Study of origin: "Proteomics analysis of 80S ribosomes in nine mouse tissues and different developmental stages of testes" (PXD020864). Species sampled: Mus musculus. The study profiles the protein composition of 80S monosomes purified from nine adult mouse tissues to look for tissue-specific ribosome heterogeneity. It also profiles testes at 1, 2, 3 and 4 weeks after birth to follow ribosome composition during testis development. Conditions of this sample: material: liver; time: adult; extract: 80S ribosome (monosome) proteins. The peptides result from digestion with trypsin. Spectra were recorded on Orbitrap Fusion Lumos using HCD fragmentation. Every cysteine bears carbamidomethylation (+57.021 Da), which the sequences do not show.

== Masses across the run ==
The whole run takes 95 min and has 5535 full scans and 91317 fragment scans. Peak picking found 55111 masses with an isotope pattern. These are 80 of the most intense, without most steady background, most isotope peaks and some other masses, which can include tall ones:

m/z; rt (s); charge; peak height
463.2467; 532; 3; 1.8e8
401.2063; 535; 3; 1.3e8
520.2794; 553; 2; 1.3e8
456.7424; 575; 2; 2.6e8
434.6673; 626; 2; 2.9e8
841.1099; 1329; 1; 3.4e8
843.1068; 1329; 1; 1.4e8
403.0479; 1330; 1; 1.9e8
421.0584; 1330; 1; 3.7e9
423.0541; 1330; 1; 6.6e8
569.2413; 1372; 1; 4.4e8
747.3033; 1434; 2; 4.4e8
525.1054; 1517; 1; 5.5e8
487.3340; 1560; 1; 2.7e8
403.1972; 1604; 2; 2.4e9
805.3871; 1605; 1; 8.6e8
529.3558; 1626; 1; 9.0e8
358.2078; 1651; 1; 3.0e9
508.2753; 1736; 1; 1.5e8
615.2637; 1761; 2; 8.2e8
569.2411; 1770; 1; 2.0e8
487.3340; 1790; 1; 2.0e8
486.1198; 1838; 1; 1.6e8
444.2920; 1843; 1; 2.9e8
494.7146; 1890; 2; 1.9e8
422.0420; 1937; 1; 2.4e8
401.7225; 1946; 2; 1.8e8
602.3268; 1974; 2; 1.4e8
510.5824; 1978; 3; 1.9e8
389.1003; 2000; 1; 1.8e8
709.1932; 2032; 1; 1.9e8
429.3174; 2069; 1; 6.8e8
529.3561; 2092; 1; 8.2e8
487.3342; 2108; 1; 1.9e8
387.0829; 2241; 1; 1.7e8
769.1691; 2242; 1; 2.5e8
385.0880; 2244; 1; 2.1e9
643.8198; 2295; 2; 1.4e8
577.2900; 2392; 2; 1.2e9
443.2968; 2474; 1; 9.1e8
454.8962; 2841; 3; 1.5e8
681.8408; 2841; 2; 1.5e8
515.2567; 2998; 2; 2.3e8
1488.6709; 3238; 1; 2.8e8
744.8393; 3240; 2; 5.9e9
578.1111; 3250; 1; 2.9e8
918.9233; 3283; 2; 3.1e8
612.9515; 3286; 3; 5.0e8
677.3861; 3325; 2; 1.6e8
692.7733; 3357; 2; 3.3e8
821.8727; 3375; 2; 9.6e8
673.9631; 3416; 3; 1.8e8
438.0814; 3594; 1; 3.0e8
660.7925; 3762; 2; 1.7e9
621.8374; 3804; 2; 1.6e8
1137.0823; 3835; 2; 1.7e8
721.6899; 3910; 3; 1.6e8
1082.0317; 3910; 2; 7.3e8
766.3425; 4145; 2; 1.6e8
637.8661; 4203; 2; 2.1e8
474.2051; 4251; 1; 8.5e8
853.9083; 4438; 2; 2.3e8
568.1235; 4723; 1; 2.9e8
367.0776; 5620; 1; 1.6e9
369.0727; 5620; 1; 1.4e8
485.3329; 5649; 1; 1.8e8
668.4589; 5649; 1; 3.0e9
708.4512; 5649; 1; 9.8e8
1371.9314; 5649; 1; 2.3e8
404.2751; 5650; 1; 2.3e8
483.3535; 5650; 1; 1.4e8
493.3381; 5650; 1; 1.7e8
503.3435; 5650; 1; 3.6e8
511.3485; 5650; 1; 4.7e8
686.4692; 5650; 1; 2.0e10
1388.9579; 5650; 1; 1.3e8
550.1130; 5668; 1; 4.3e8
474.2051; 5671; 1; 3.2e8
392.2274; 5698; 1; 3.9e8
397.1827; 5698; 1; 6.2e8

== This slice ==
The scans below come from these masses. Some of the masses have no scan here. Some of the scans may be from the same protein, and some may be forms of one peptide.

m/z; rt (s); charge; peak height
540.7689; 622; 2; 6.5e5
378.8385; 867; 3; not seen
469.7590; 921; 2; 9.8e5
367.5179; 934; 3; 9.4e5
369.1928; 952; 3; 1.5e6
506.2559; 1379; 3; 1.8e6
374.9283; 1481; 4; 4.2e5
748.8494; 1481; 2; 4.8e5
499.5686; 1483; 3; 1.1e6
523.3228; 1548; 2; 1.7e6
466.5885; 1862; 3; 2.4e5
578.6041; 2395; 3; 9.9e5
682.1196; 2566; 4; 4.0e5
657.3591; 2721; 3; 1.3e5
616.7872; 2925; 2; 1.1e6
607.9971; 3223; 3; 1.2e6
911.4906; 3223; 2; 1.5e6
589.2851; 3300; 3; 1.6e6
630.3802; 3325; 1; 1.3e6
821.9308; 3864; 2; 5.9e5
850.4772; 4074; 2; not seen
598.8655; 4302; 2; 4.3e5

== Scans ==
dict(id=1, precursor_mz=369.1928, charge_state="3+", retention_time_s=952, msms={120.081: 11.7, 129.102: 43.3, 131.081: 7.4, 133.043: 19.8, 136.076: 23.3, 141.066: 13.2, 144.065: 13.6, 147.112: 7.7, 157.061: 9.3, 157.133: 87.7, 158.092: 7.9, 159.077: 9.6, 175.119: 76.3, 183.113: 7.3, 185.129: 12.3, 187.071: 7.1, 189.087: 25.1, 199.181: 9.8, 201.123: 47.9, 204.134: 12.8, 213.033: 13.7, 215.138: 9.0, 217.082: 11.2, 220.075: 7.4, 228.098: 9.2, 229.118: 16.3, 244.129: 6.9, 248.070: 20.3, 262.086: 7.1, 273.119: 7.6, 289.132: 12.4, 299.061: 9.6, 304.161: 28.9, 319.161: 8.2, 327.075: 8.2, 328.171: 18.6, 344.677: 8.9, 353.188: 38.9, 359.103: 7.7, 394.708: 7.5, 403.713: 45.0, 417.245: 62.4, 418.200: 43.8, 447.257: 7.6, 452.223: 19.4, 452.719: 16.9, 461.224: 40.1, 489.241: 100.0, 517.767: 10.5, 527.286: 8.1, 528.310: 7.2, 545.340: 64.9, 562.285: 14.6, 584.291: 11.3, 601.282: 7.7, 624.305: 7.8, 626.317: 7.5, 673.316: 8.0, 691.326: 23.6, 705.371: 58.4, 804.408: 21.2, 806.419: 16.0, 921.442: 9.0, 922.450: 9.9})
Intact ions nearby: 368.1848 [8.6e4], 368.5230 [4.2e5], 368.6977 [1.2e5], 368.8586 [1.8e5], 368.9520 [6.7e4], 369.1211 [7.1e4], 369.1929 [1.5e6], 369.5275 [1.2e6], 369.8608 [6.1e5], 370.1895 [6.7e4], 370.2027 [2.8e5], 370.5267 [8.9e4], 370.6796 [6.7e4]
Fragment annotation: imm C(cam) at 133.04; a(2) at 157.13; y(1)-NH3 at 158.09; y(1) at 175.12; b(2) at 185.13; int DT-CO at 189.09; int LD-CO at 201.12; int DT at 217.08; int LD at 229.12; int TC at 262.09; int CK at 289.13; y(2) at 304.16; y(5)-NH3 2+ at 344.68; y(5) 2+ at 353.19; y(6)-H2O 2+ at 394.71; y(6) 2+ at 403.71; y(3) at 417.25; y(7)-H2O 2+ at 452.22; y(7) 2+ at 461.22; y(8) 2+ at 517.77; y(4)-NH3 at 528.31; y(4) at 545.34; y(5) at 705.37; y(6) at 806.42; y(7) at 921.44; y(7) isotope at 922.45
Candidate: ALDTCKIER
Conf.: very strong, 99%

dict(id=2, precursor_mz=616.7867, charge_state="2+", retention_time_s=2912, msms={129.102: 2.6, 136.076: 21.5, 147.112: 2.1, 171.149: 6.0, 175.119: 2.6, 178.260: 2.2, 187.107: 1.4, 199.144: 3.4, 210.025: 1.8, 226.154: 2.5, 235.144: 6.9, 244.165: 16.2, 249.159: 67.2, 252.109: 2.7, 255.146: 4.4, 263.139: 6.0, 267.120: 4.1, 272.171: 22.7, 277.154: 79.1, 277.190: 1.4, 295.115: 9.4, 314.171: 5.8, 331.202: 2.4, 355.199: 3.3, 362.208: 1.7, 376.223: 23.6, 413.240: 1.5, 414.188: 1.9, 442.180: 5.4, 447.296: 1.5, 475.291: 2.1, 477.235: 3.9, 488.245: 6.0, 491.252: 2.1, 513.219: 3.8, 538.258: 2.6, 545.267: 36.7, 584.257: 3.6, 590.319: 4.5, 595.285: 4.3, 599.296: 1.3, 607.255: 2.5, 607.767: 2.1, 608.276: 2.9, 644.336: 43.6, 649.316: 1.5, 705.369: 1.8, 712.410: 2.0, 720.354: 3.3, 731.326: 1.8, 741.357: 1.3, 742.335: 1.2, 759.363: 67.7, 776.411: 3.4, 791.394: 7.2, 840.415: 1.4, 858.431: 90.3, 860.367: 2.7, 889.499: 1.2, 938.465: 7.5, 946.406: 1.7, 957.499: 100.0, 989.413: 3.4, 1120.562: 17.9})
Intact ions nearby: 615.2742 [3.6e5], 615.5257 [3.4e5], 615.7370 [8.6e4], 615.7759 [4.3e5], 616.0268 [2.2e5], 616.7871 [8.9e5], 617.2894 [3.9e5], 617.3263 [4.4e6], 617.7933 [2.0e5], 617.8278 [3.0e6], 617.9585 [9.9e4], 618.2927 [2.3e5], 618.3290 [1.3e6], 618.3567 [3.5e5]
Fragment annotation: none made
Candidate: no reliable match
Part of the spectrum fits: IYVVDVGSEPR, charge 2, m/z 617.33; its peaks: y(1) at 175.12; y(2) at 272.17; b(2) at 277.15; b(3) at 376.22; b(4) at 475.29; y(4) at 488.25; y(5) at 545.27; b(5) at 590.32; y(6) at 644.34; y(7) at 759.36; y(8) at 858.43; y(9) at 957.50; y(10) at 1120.56

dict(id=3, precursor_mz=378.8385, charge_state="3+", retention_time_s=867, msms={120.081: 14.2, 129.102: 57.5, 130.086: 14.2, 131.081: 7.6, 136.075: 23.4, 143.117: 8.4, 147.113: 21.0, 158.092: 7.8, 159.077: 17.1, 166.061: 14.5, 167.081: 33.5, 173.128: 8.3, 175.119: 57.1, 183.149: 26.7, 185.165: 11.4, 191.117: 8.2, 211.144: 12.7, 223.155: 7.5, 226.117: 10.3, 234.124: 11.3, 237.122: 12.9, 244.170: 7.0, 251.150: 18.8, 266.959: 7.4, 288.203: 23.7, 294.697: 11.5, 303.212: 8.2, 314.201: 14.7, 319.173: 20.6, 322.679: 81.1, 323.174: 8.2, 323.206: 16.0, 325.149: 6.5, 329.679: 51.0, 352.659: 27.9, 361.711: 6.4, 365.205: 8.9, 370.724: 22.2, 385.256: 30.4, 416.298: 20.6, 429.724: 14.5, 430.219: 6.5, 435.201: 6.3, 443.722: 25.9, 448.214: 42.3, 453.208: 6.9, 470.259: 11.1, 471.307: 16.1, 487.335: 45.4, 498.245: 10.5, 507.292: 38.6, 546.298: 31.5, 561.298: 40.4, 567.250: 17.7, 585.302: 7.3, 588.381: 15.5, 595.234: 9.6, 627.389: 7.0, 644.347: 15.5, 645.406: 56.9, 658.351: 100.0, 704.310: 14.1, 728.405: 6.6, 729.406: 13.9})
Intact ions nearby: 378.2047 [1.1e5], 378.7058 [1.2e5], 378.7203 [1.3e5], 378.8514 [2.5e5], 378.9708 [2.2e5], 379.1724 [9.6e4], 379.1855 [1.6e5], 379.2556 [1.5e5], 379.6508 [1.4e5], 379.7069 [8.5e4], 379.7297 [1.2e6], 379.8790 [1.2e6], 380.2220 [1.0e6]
Fragment annotation: imm Y at 136.08; y(1)-NH3 at 158.09; y(1) at 175.12; y(5) 2+ at 352.66; y(3)-H2O at 435.20; y(3) at 453.21; y(4) at 567.25; y(5) at 704.31
Candidate: EMAVHNYDR
Conf.: strong, 90%

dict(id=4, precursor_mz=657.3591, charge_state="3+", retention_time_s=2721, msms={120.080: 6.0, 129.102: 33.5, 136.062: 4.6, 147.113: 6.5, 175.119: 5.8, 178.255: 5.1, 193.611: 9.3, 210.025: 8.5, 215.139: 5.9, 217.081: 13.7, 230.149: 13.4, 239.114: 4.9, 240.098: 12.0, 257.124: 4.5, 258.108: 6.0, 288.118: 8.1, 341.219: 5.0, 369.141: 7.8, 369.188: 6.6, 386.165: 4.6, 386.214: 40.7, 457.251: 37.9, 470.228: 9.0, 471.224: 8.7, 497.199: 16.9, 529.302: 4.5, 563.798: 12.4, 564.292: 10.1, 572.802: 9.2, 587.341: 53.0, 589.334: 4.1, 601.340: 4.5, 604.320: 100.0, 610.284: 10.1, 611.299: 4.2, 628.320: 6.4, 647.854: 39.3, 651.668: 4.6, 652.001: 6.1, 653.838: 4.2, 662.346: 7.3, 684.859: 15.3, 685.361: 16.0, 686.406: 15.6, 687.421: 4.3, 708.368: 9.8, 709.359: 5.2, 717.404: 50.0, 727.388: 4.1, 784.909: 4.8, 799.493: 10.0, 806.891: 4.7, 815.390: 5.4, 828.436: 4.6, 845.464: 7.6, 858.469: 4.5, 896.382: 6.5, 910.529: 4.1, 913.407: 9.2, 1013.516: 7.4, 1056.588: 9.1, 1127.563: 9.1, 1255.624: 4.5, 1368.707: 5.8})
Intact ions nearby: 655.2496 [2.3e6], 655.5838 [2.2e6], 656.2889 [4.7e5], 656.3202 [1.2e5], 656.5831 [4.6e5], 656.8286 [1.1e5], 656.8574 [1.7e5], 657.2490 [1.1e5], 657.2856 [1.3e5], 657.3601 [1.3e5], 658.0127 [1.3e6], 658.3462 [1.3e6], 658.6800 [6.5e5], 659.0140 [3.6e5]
Fragment annotation: y(1) at 175.12; b(2)-H2O at 240.10; b(2) at 258.11; b(3)-H2O at 369.14; b(10) 2+ at 563.80; y(5) at 587.34; b(11) 2+ at 628.32; b(7) at 828.44; b(11) at 1255.62
Candidate: QEETLARAVQEKEALVR
Conf.: very weak, 35%
Could also be: anything else (moderate, 65%)
Probably co-isolated: QQEQLVPTLEK, charge 2, m/z 656.86; its peaks: y(1) at 147.11; b(2) at 257.12; b(3) at 386.17; y(6) at 686.41; y(7) at 799.49; y(9) at 1056.59

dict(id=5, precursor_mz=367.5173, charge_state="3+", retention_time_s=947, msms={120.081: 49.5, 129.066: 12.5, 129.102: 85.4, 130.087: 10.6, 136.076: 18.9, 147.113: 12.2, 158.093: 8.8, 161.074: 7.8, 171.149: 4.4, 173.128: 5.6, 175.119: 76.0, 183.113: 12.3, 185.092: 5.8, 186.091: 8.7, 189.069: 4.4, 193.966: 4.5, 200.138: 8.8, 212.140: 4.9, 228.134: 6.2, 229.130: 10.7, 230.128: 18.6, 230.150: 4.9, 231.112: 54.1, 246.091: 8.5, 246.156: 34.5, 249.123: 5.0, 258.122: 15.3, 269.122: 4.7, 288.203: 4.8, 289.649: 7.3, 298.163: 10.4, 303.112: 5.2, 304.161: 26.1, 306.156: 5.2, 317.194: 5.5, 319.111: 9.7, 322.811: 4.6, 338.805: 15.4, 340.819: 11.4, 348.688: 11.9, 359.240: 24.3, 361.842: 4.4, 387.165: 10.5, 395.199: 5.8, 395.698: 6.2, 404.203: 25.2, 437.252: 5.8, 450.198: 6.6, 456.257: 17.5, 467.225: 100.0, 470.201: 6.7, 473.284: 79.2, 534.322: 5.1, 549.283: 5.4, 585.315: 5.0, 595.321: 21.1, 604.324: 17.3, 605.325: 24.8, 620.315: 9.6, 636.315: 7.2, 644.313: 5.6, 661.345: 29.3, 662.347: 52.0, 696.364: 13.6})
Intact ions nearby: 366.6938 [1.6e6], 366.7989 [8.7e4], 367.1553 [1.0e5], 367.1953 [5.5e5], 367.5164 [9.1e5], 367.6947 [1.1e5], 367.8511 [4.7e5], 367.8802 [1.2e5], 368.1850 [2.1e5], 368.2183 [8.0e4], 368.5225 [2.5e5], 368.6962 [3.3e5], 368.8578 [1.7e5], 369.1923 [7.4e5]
Fragment annotation: imm F at 120.08; imm Y at 136.08; y(1)-NH3 at 158.09; y(1) at 175.12; b(2)-H2O at 258.12; y(4)-NH3 2+ at 289.65; y(4) 2+ at 298.16; y(2) at 304.16; y(5) 2+ at 348.69; prec-NH3 3+ at 361.84; b(3)-H2O at 387.17; y(6)-H2O 2+ at 404.20; y(3)-NH3 at 450.20; y(3) at 467.23; y(4) at 595.32; y(5) at 696.36
Candidate: QFETKYER
Conf.: very strong, 99%

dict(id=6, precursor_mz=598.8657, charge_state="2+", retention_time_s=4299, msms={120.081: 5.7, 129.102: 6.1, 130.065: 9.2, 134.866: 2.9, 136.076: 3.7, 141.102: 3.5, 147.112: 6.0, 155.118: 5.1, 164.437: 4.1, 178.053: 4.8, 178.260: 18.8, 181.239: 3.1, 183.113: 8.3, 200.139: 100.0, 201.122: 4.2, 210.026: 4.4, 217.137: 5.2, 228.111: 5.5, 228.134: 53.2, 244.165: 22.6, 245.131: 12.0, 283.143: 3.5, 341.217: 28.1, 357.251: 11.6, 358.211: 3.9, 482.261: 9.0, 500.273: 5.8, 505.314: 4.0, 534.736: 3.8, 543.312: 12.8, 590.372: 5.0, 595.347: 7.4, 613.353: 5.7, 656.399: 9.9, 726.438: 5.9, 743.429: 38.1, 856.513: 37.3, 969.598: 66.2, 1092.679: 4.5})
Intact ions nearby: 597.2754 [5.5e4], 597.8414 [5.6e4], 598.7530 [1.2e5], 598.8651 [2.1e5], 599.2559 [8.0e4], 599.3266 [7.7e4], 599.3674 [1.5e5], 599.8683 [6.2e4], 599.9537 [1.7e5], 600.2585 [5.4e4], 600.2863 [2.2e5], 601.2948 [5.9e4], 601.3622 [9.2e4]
Fragment annotation: y(1)-H2O at 129.10; y(1) at 147.11; int LS-H2O at 183.11; a(2) at 200.14; int LS at 201.12; b(2) at 228.13; y(2) at 244.17; b(3) at 341.22; y(3) at 357.25; y(5) at 543.31; y(6) at 656.40; y(7) at 743.43; y(8) at 856.51; y(9) at 969.60
Candidate: NILLSIGELPK
Conf.: very strong, 99%

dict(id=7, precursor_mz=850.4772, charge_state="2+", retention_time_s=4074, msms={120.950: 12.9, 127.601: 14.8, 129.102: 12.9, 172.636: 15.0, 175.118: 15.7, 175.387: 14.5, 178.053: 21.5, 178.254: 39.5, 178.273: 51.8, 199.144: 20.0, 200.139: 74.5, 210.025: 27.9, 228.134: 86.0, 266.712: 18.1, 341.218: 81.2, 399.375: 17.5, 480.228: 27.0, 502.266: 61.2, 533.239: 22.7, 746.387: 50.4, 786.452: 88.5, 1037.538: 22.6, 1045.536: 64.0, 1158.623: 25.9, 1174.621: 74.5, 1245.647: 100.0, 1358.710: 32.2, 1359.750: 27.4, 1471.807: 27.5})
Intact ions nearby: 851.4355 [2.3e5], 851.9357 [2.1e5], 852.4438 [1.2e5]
Fragment annotation: y(1)-H2O at 129.10; a(2) at 200.14; b(2) at 228.13; b(3) at 341.22; y(6) at 746.39; y(9) at 1045.54; y(10) at 1158.62; y(11) at 1245.65; y(12) at 1358.71; y(13) at 1471.81
Candidate: NILLSIGELPKEMNK isolated at M+1
Conf.: strong, 90%

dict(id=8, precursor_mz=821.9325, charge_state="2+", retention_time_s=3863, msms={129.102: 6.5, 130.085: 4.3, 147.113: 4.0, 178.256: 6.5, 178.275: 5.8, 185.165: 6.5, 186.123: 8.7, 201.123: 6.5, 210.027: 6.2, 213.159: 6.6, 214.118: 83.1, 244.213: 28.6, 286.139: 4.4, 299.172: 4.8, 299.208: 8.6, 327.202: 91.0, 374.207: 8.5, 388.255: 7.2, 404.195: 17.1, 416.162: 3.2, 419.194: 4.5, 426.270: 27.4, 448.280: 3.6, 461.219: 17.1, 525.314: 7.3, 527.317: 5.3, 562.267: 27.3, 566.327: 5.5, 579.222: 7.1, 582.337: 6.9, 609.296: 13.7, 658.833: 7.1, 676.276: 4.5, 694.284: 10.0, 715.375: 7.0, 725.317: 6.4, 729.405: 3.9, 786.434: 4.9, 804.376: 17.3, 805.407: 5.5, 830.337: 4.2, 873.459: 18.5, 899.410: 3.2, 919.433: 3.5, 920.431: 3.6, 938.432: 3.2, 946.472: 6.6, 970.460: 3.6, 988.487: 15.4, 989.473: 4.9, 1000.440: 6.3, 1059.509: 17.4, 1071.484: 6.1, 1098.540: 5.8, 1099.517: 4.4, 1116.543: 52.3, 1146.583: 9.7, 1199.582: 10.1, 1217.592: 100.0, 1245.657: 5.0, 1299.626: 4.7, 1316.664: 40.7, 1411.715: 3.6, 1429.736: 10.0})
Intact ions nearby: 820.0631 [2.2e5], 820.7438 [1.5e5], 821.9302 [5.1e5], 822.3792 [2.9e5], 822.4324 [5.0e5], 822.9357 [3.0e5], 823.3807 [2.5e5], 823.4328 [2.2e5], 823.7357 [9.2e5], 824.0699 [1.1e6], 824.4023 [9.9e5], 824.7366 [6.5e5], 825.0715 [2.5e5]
Fragment annotation: y(1)-H2O at 129.10; y(1)-NH3 at 130.09; y(1) at 147.11; int VL-CO at 185.17; a(2) at 186.12; y(2)-NH3 at 201.12; int VL at 213.16; b(2) at 214.12; a(3) at 299.21; b(3) at 327.20; y(4) at 388.26; b(4) at 426.27; y(5) at 525.31; b(5) at 527.32; b(6)-H2O at 566.33; y(6) at 582.34; y(13) 2+ at 609.30; y(14) 2+ at 658.83; y(15) 2+ at 715.38; y(7) at 729.41; y(8) at 786.43; y(9) at 873.46; y(10) at 988.49; y(11) at 1059.51; y(12)-H2O at 1098.54; y(12)-NH3 at 1099.52; y(12) at 1116.54; y(13)-H2O at 1199.58; y(13) at 1217.59; y(14)-NH3 at 1299.63; y(14) at 1316.66; y(15) at 1429.74
Candidate: [Carbamyl]-AVLVTGADSGFGHGLAK
Conf.: strong, 85%
Could also be: anything else (very weak, 15%)

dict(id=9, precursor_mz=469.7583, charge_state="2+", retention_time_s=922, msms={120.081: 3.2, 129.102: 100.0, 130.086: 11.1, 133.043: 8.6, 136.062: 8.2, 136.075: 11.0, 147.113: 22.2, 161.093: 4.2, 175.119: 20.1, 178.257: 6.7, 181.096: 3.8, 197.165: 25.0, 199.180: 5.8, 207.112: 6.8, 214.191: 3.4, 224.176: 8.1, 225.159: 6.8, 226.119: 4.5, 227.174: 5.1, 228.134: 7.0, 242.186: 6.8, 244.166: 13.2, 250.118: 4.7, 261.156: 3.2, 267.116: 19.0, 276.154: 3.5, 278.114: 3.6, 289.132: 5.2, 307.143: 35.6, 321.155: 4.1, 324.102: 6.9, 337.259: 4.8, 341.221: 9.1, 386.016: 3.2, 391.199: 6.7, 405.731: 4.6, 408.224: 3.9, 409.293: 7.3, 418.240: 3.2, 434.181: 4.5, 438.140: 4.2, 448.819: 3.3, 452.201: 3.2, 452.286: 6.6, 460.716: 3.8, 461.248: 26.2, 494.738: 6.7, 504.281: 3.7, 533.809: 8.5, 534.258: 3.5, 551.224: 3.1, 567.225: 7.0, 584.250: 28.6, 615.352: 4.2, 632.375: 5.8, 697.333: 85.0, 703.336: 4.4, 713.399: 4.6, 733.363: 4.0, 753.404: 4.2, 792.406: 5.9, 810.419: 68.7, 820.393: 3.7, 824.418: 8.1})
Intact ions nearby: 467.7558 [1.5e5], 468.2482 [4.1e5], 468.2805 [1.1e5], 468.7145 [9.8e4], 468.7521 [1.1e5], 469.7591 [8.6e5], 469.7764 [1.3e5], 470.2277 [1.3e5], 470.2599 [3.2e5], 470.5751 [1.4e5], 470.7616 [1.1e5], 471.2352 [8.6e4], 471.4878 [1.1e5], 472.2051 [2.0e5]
Fragment annotation: y(1)-H2O at 129.10; y(1)-NH3 at 130.09; imm C(cam) at 133.04; imm Y at 136.08; y(1) at 147.11; int LL-CO at 199.18; a(2) at 214.19; b(2)-H2O at 224.18; b(2)-NH3 at 225.16; int LL at 227.17; int LN at 228.13; b(2) at 242.19; int NY-CO at 250.12; int NY at 278.11; y(2)-H2O at 289.13; y(2) at 307.14; int YC at 324.10; b(3)-H2O at 337.26; int LLN at 341.22; int LNY at 391.20; int NYC at 438.14; b(4)-NH3 at 452.29; prec-NH3 2+ at 461.25; int LLNY at 504.28; int LNYC at 551.22; y(4)-NH3 at 567.23; y(4) at 584.25; b(5)-NH3 at 615.35; b(5) at 632.38; y(5) at 697.33; b(6) at 792.41; y(6) at 810.42
Candidate: KLLNYCK
Conf.: very strong, 99%

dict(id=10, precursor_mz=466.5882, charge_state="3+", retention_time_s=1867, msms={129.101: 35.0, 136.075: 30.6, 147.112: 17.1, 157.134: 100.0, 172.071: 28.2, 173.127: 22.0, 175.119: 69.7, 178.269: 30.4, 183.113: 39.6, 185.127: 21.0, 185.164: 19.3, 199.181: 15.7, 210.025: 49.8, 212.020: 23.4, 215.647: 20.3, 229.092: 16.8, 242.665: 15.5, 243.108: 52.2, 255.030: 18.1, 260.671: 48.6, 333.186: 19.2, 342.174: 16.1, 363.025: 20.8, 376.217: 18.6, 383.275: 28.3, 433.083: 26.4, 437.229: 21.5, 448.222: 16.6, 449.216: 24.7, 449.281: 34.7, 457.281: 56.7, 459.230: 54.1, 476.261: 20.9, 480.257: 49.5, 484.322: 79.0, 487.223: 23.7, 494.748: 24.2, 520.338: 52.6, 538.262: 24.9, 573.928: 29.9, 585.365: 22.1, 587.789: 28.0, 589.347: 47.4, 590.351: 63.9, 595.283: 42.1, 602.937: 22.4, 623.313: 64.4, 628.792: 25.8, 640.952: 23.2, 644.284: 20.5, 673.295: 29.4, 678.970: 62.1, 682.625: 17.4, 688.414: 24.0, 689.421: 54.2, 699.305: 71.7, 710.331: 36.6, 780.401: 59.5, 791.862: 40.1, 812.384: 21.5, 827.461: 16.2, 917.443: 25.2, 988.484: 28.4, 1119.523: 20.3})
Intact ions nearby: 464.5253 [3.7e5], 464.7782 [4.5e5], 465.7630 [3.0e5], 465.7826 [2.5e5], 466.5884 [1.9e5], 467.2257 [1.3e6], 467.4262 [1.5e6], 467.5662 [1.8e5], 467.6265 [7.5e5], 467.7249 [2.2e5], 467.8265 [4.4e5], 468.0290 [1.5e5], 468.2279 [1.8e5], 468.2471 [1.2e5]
Fragment annotation: y(1) at 175.12; y(4) 2+ at 242.67; b(8)-H2O 2+ at 448.22; a(4) at 459.23; y(4) at 484.32; b(4) at 487.22; y(5) at 585.37; b(6) at 699.31; b(7) at 812.38
Candidate: ERSNPDITPVLR isolated at M+1
Conf.: moderate, 70%
Could also be: anything else (very weak, 30%)

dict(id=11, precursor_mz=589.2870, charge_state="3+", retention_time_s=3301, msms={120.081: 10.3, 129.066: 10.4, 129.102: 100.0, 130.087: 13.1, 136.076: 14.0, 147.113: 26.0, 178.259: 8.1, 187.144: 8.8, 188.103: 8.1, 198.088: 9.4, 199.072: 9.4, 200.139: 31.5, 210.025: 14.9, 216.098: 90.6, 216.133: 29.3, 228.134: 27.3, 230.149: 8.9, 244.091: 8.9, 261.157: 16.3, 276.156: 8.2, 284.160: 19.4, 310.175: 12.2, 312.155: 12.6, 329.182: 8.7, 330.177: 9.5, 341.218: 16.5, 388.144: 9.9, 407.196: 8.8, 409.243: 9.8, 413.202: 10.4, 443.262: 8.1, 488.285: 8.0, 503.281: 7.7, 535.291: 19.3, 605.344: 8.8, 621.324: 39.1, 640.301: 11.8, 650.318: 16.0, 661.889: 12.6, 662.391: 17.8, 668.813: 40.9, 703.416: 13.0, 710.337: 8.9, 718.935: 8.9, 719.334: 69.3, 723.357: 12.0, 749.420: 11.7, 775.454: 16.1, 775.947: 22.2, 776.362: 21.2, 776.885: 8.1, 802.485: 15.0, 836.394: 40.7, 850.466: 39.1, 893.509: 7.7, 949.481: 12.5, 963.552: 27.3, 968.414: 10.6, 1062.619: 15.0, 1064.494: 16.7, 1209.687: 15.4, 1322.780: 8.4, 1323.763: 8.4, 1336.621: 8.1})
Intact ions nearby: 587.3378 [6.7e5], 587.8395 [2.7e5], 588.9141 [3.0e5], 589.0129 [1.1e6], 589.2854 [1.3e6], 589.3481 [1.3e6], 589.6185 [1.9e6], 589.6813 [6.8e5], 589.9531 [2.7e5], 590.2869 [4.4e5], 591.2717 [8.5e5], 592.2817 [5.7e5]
Fragment annotation: y(1)-H2O at 129.10; y(1)-NH3 at 130.09; y(1) at 147.11; a(2) at 188.10; b(2)-H2O at 198.09; b(2)-NH3 at 199.07; b(2) at 216.10; y(2) at 276.16; b(3)-NH3 at 312.16; b(3) at 329.18; int GSQD at 388.14; y(3) at 407.20; b(4)-NH3 at 413.20; y(4) at 535.29; y(10) 2+ at 640.30; y(5) at 650.32; y(11) 2+ at 668.81; y(12)-H2O 2+ at 710.34; y(12) 2+ at 719.33; y(6) at 836.39; y(7) at 949.48; y(11) at 1336.62
Candidate: TNITGSQDIWDKMEK
Conf.: very strong, 99%

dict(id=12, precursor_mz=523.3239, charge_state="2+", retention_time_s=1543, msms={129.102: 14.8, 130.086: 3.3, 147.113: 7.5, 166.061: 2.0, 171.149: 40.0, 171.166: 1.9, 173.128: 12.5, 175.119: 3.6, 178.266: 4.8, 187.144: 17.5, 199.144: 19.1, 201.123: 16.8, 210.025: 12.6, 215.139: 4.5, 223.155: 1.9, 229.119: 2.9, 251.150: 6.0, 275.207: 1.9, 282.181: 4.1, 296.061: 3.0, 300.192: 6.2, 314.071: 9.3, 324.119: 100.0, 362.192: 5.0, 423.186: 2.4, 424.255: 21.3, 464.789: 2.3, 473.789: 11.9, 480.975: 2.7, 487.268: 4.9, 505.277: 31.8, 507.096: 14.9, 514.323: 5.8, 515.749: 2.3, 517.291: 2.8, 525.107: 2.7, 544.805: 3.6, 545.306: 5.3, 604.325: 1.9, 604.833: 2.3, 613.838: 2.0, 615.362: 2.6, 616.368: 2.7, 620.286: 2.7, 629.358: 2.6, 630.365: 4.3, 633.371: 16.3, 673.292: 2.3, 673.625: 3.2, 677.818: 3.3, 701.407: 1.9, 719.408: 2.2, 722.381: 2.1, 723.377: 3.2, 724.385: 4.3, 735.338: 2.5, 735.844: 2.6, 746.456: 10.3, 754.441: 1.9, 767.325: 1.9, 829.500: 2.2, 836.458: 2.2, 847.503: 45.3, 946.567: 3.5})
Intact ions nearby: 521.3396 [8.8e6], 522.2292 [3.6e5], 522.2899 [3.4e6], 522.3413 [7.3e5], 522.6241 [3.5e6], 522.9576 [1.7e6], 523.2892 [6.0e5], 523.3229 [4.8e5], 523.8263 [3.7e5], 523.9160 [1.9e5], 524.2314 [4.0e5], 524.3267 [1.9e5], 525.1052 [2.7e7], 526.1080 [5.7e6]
Fragment annotation: y(1)-H2O at 129.10; y(1)-NH3 at 130.09; y(1) at 147.11; a(2) at 171.15; int VT-CO at 173.13; int TI-CO at 187.14; b(2) at 199.14; int VT at 201.12; int TI at 215.14; b(3)-H2O at 282.18; b(3) at 300.19; y(8) 2+ at 424.26; y(9)-H2O 2+ at 464.79; y(9) 2+ at 473.79; y(5) at 505.28; prec-H2O 2+ at 514.32; y(6) at 633.37; y(7) at 746.46; y(8)-H2O at 829.50; y(8) at 847.50; y(9) at 946.57
Candidate: VVTIKPGGFK
Conf.: very strong, 99%

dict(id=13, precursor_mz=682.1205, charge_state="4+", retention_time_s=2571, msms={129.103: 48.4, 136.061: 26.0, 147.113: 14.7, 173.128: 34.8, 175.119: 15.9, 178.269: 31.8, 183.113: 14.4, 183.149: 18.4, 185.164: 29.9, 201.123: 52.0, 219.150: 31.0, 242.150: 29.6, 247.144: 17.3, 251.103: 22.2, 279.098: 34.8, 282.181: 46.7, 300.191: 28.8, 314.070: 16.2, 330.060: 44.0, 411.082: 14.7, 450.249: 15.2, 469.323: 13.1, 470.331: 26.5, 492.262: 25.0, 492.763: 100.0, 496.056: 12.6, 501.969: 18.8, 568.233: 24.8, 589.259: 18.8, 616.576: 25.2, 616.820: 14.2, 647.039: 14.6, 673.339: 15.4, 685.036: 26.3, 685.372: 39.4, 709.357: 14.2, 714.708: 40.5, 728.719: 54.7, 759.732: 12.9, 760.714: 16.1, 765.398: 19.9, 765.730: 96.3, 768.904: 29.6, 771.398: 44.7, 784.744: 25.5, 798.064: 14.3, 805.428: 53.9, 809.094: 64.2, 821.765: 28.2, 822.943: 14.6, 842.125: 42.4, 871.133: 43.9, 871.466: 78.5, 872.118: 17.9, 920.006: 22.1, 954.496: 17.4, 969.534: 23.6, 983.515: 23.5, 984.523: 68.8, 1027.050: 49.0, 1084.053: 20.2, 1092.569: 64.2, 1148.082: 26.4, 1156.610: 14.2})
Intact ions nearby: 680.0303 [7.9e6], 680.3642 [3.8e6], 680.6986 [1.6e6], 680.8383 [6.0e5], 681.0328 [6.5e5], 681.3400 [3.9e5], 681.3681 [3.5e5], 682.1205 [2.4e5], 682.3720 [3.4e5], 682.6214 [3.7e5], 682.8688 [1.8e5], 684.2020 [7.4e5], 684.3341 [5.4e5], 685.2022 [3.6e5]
Fragment annotation: y(1)-H2O at 129.10; y(1) at 147.11; a(2) at 173.13; b(2)-H2O at 183.11; b(2) at 201.12; b(3)-H2O at 282.18; b(3) at 300.19; y(8) 2+ at 450.25; y(18) 3+ at 685.04; y(18) 3+ isotope at 685.37; y(19) 3+ at 728.72; y(20) 3+ at 771.40; y(14) 2+ at 805.43; y(21) 3+ at 809.09; y(22) 3+ at 842.13; y(23) 3+ at 871.13; y(23) 3+ isotope at 871.47; y(16) 2+ at 920.01; y(17) 2+ at 969.53; y(18) 2+ at 1027.05; y(19)-NH3 2+ at 1084.05; y(19) 2+ at 1092.57; y(20)-NH3 2+ at 1148.08; y(20) 2+ at 1156.61
Candidate: LSVLQMDVTKPEQIKDAHSKVTEK isolated at M+1
Conf.: strong, 90%

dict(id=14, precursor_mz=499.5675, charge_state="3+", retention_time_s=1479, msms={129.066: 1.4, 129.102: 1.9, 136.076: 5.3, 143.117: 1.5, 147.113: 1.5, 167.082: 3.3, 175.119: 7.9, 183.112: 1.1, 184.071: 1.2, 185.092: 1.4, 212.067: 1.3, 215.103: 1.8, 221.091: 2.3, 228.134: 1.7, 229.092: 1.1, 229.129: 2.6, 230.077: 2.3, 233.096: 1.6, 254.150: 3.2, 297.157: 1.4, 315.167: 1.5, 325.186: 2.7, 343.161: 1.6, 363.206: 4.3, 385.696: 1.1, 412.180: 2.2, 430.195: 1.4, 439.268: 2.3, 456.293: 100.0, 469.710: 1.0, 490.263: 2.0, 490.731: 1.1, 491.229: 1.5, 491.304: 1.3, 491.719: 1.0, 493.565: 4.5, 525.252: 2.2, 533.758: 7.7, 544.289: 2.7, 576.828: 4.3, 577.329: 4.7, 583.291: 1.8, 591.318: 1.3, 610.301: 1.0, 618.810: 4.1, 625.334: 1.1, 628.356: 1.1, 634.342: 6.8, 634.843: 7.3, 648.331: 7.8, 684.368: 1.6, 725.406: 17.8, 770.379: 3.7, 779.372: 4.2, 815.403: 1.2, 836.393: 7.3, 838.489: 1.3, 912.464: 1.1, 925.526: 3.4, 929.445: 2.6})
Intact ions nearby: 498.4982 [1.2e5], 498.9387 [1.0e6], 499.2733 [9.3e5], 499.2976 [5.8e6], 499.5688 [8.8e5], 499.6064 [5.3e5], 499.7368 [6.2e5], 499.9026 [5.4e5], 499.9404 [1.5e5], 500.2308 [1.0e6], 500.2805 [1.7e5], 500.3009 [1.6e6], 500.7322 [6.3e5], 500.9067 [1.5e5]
Relative to scan 3, this peptide measures about 362.19 Da heavier. Shifted by that mass, divided by the ion's charge: that scan's y(3) to 815.40 (y(6) here), y(4) to 929.45 (y(7) here), y(5) 2+ to 533.76 (y(8) 2+ here).
Fragment annotation: y(1)-H2O at 129.10; imm Y at 136.08; y(1) at 147.11; a(2) at 233.10; y(3)-H2O at 363.21; prec-H2O 3+ at 493.57; y(8) 2+ at 533.76; y(9) 2+ at 583.29; y(10)-NH3 2+ at 610.30; y(10) 2+ at 618.81; y(6) at 815.40; y(7) at 929.45
Candidate: EMAVHNYDRFSK
Conf.: very strong, 99%
Probably co-isolated: GAVDGGLSIPHSTKR, charge 3, m/z 498.94; its peaks: b(2) at 129.07; y(1) at 175.12; b(3) at 228.13; b(4) at 343.16; y(5) at 628.36; y(6) at 725.41; y(7) at 838.49; y(8) at 925.53

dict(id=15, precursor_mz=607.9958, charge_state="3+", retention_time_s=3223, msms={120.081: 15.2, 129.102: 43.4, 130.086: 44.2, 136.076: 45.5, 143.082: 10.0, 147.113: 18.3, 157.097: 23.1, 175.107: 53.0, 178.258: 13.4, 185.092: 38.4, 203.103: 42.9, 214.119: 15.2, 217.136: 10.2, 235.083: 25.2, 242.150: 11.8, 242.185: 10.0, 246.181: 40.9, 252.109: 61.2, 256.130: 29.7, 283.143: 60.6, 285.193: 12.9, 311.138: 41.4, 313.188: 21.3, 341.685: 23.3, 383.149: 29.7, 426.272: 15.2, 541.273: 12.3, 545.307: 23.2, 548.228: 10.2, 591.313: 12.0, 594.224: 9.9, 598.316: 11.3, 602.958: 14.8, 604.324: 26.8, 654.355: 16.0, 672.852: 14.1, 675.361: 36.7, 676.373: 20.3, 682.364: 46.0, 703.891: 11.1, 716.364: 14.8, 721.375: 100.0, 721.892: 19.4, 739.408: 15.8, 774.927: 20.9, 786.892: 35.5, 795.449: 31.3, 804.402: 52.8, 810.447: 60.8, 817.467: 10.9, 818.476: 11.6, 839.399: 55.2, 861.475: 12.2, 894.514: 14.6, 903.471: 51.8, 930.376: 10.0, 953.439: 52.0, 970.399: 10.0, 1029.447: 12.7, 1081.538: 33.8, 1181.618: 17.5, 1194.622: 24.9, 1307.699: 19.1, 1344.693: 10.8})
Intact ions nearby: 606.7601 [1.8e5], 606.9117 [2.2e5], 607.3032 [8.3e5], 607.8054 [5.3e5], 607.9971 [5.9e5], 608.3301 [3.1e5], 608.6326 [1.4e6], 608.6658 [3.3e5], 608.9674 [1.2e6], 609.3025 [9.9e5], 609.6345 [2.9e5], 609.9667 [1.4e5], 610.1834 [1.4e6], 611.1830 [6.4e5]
Fragment annotation: y(1)-H2O at 129.10; y(1)-NH3 at 130.09; imm Y at 136.08; y(1) at 147.11; a(2) at 175.11; b(2)-H2O at 185.09; b(2) at 203.10; int AAA at 214.12; int AAV at 242.15; y(2) at 246.18; b(3)-H2O at 256.13; int AAAV at 313.19; b(9)-H2O 2+ at 426.27; y(9) 2+ at 541.27; int PSYMD at 594.22; y(11) 2+ at 654.36; y(12) 2+ at 703.89; y(13) 2+ at 739.41; y(14) 2+ at 774.93; y(15) 2+ at 810.45; y(7) at 839.40; y(8) at 953.44; y(9) at 1081.54; y(10) at 1194.62; y(11) at 1307.70
Candidate: TTAAAVILKNPSYMDVK
Conf.: very strong, 99%
Probably co-isolated: NHMPYTDAVLHEIQR, charge 3, m/z 608.63; its peaks: b(2) at 252.11; b(3) at 383.15; y(4) at 545.31; y(5) at 682.36; y(6) at 795.45; y(7) at 894.51; b(8) at 930.38; b(9) at 1029.45; y(11) at 1344.69

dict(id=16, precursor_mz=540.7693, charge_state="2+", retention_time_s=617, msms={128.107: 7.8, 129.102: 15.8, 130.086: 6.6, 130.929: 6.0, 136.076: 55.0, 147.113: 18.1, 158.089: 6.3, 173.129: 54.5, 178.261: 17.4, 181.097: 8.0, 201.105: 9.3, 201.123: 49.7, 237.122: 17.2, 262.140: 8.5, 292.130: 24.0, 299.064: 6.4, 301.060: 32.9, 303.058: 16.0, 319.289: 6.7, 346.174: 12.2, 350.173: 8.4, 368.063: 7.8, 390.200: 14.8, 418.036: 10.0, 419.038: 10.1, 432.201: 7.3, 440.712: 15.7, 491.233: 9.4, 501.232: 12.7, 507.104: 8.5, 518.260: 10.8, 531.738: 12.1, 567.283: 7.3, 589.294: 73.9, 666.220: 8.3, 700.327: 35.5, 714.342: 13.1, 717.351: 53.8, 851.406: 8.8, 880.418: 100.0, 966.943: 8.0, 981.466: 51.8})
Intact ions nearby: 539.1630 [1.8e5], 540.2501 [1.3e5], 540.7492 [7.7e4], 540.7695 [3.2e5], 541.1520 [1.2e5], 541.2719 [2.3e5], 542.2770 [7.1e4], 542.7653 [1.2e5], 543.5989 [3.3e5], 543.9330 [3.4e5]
Fragment annotation: y(1)-H2O at 129.10; y(1)-NH3 at 130.09; imm Y at 136.08; y(1) at 147.11; a(2) at 173.13; b(2) at 201.12; y(2) at 262.14; int YQ at 292.13; b(3)-H2O at 346.17; y(6)-H2O 2+ at 350.17; y(3) at 390.20; y(7)-NH3 2+ at 432.20; y(7) 2+ at 440.71; y(8) 2+ at 491.23; y(4)-NH3 at 501.23; y(4) at 518.26; y(5) at 589.29; y(6)-NH3 at 700.33; y(6) at 717.35; y(7) at 880.42; y(8) at 981.47
Candidate: VTYQAQQDK
Conf.: very strong, 99%

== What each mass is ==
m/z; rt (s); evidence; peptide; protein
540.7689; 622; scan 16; VTYQAQQDK; Mttp
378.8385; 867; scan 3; EMAVHNYDR; Mttp
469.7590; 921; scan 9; KLLNYCK; Akr1c19
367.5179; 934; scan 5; QFETKYER; Mttp
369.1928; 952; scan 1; ALDTCKIER; Mttp
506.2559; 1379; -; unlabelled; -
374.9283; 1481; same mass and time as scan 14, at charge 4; EMAVHNYDRFSK; Mttp
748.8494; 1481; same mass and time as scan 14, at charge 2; EMAVHNYDRFSK; Mttp
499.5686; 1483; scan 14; EMAVHNYDRFSK; Mttp
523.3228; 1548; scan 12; VVTIKPGGFK; Hsd17b2
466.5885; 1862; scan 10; ERSNPDITPVLR isolated at M+1 (uncertain); Hsd17b2, if the peptide is right
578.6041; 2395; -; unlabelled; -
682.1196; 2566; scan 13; LSVLQMDVTKPEQIKDAHSKVTEK isolated at M+1; Hsd17b2
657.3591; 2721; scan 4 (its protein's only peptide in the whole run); QEETLARAVQEKEALVR (only a guess); Cep250, if the peptide is right (rests on one peptide)
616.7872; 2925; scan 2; unlabelled; -
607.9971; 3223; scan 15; TTAAAVILKNPSYMDVK; Mttp
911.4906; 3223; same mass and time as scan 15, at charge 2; TTAAAVILKNPSYMDVK; Mttp
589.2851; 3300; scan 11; TNITGSQDIWDKMEK; Hsd17b2
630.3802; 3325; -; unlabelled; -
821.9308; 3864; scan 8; [Carbamyl]-AVLVTGADSGFGHGLAK; Hsd17b2
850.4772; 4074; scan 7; NILLSIGELPKEMNK isolated at M+1; Mttp
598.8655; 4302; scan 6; NILLSIGELPK; Mttp

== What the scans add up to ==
- Scans 1, 3, 5, 6, 7, 14, 15 and 16: 8 peptides of Microsomal triglyceride transfer protein large subunit (Mttp, O08601). These scans cover residues 176-184, 190-198, 541-572, 598-609 and 838-845 of its 894 residues.
- Scans 8, 11, 12 and 13: 4 peptides of Estradiol 17-beta-dehydrogenase 2 (Hsd17b2, P51658). These scans cover residues 85-101, 133-156 and 258-282 of its 381 residues. Scan 10 may belong here too.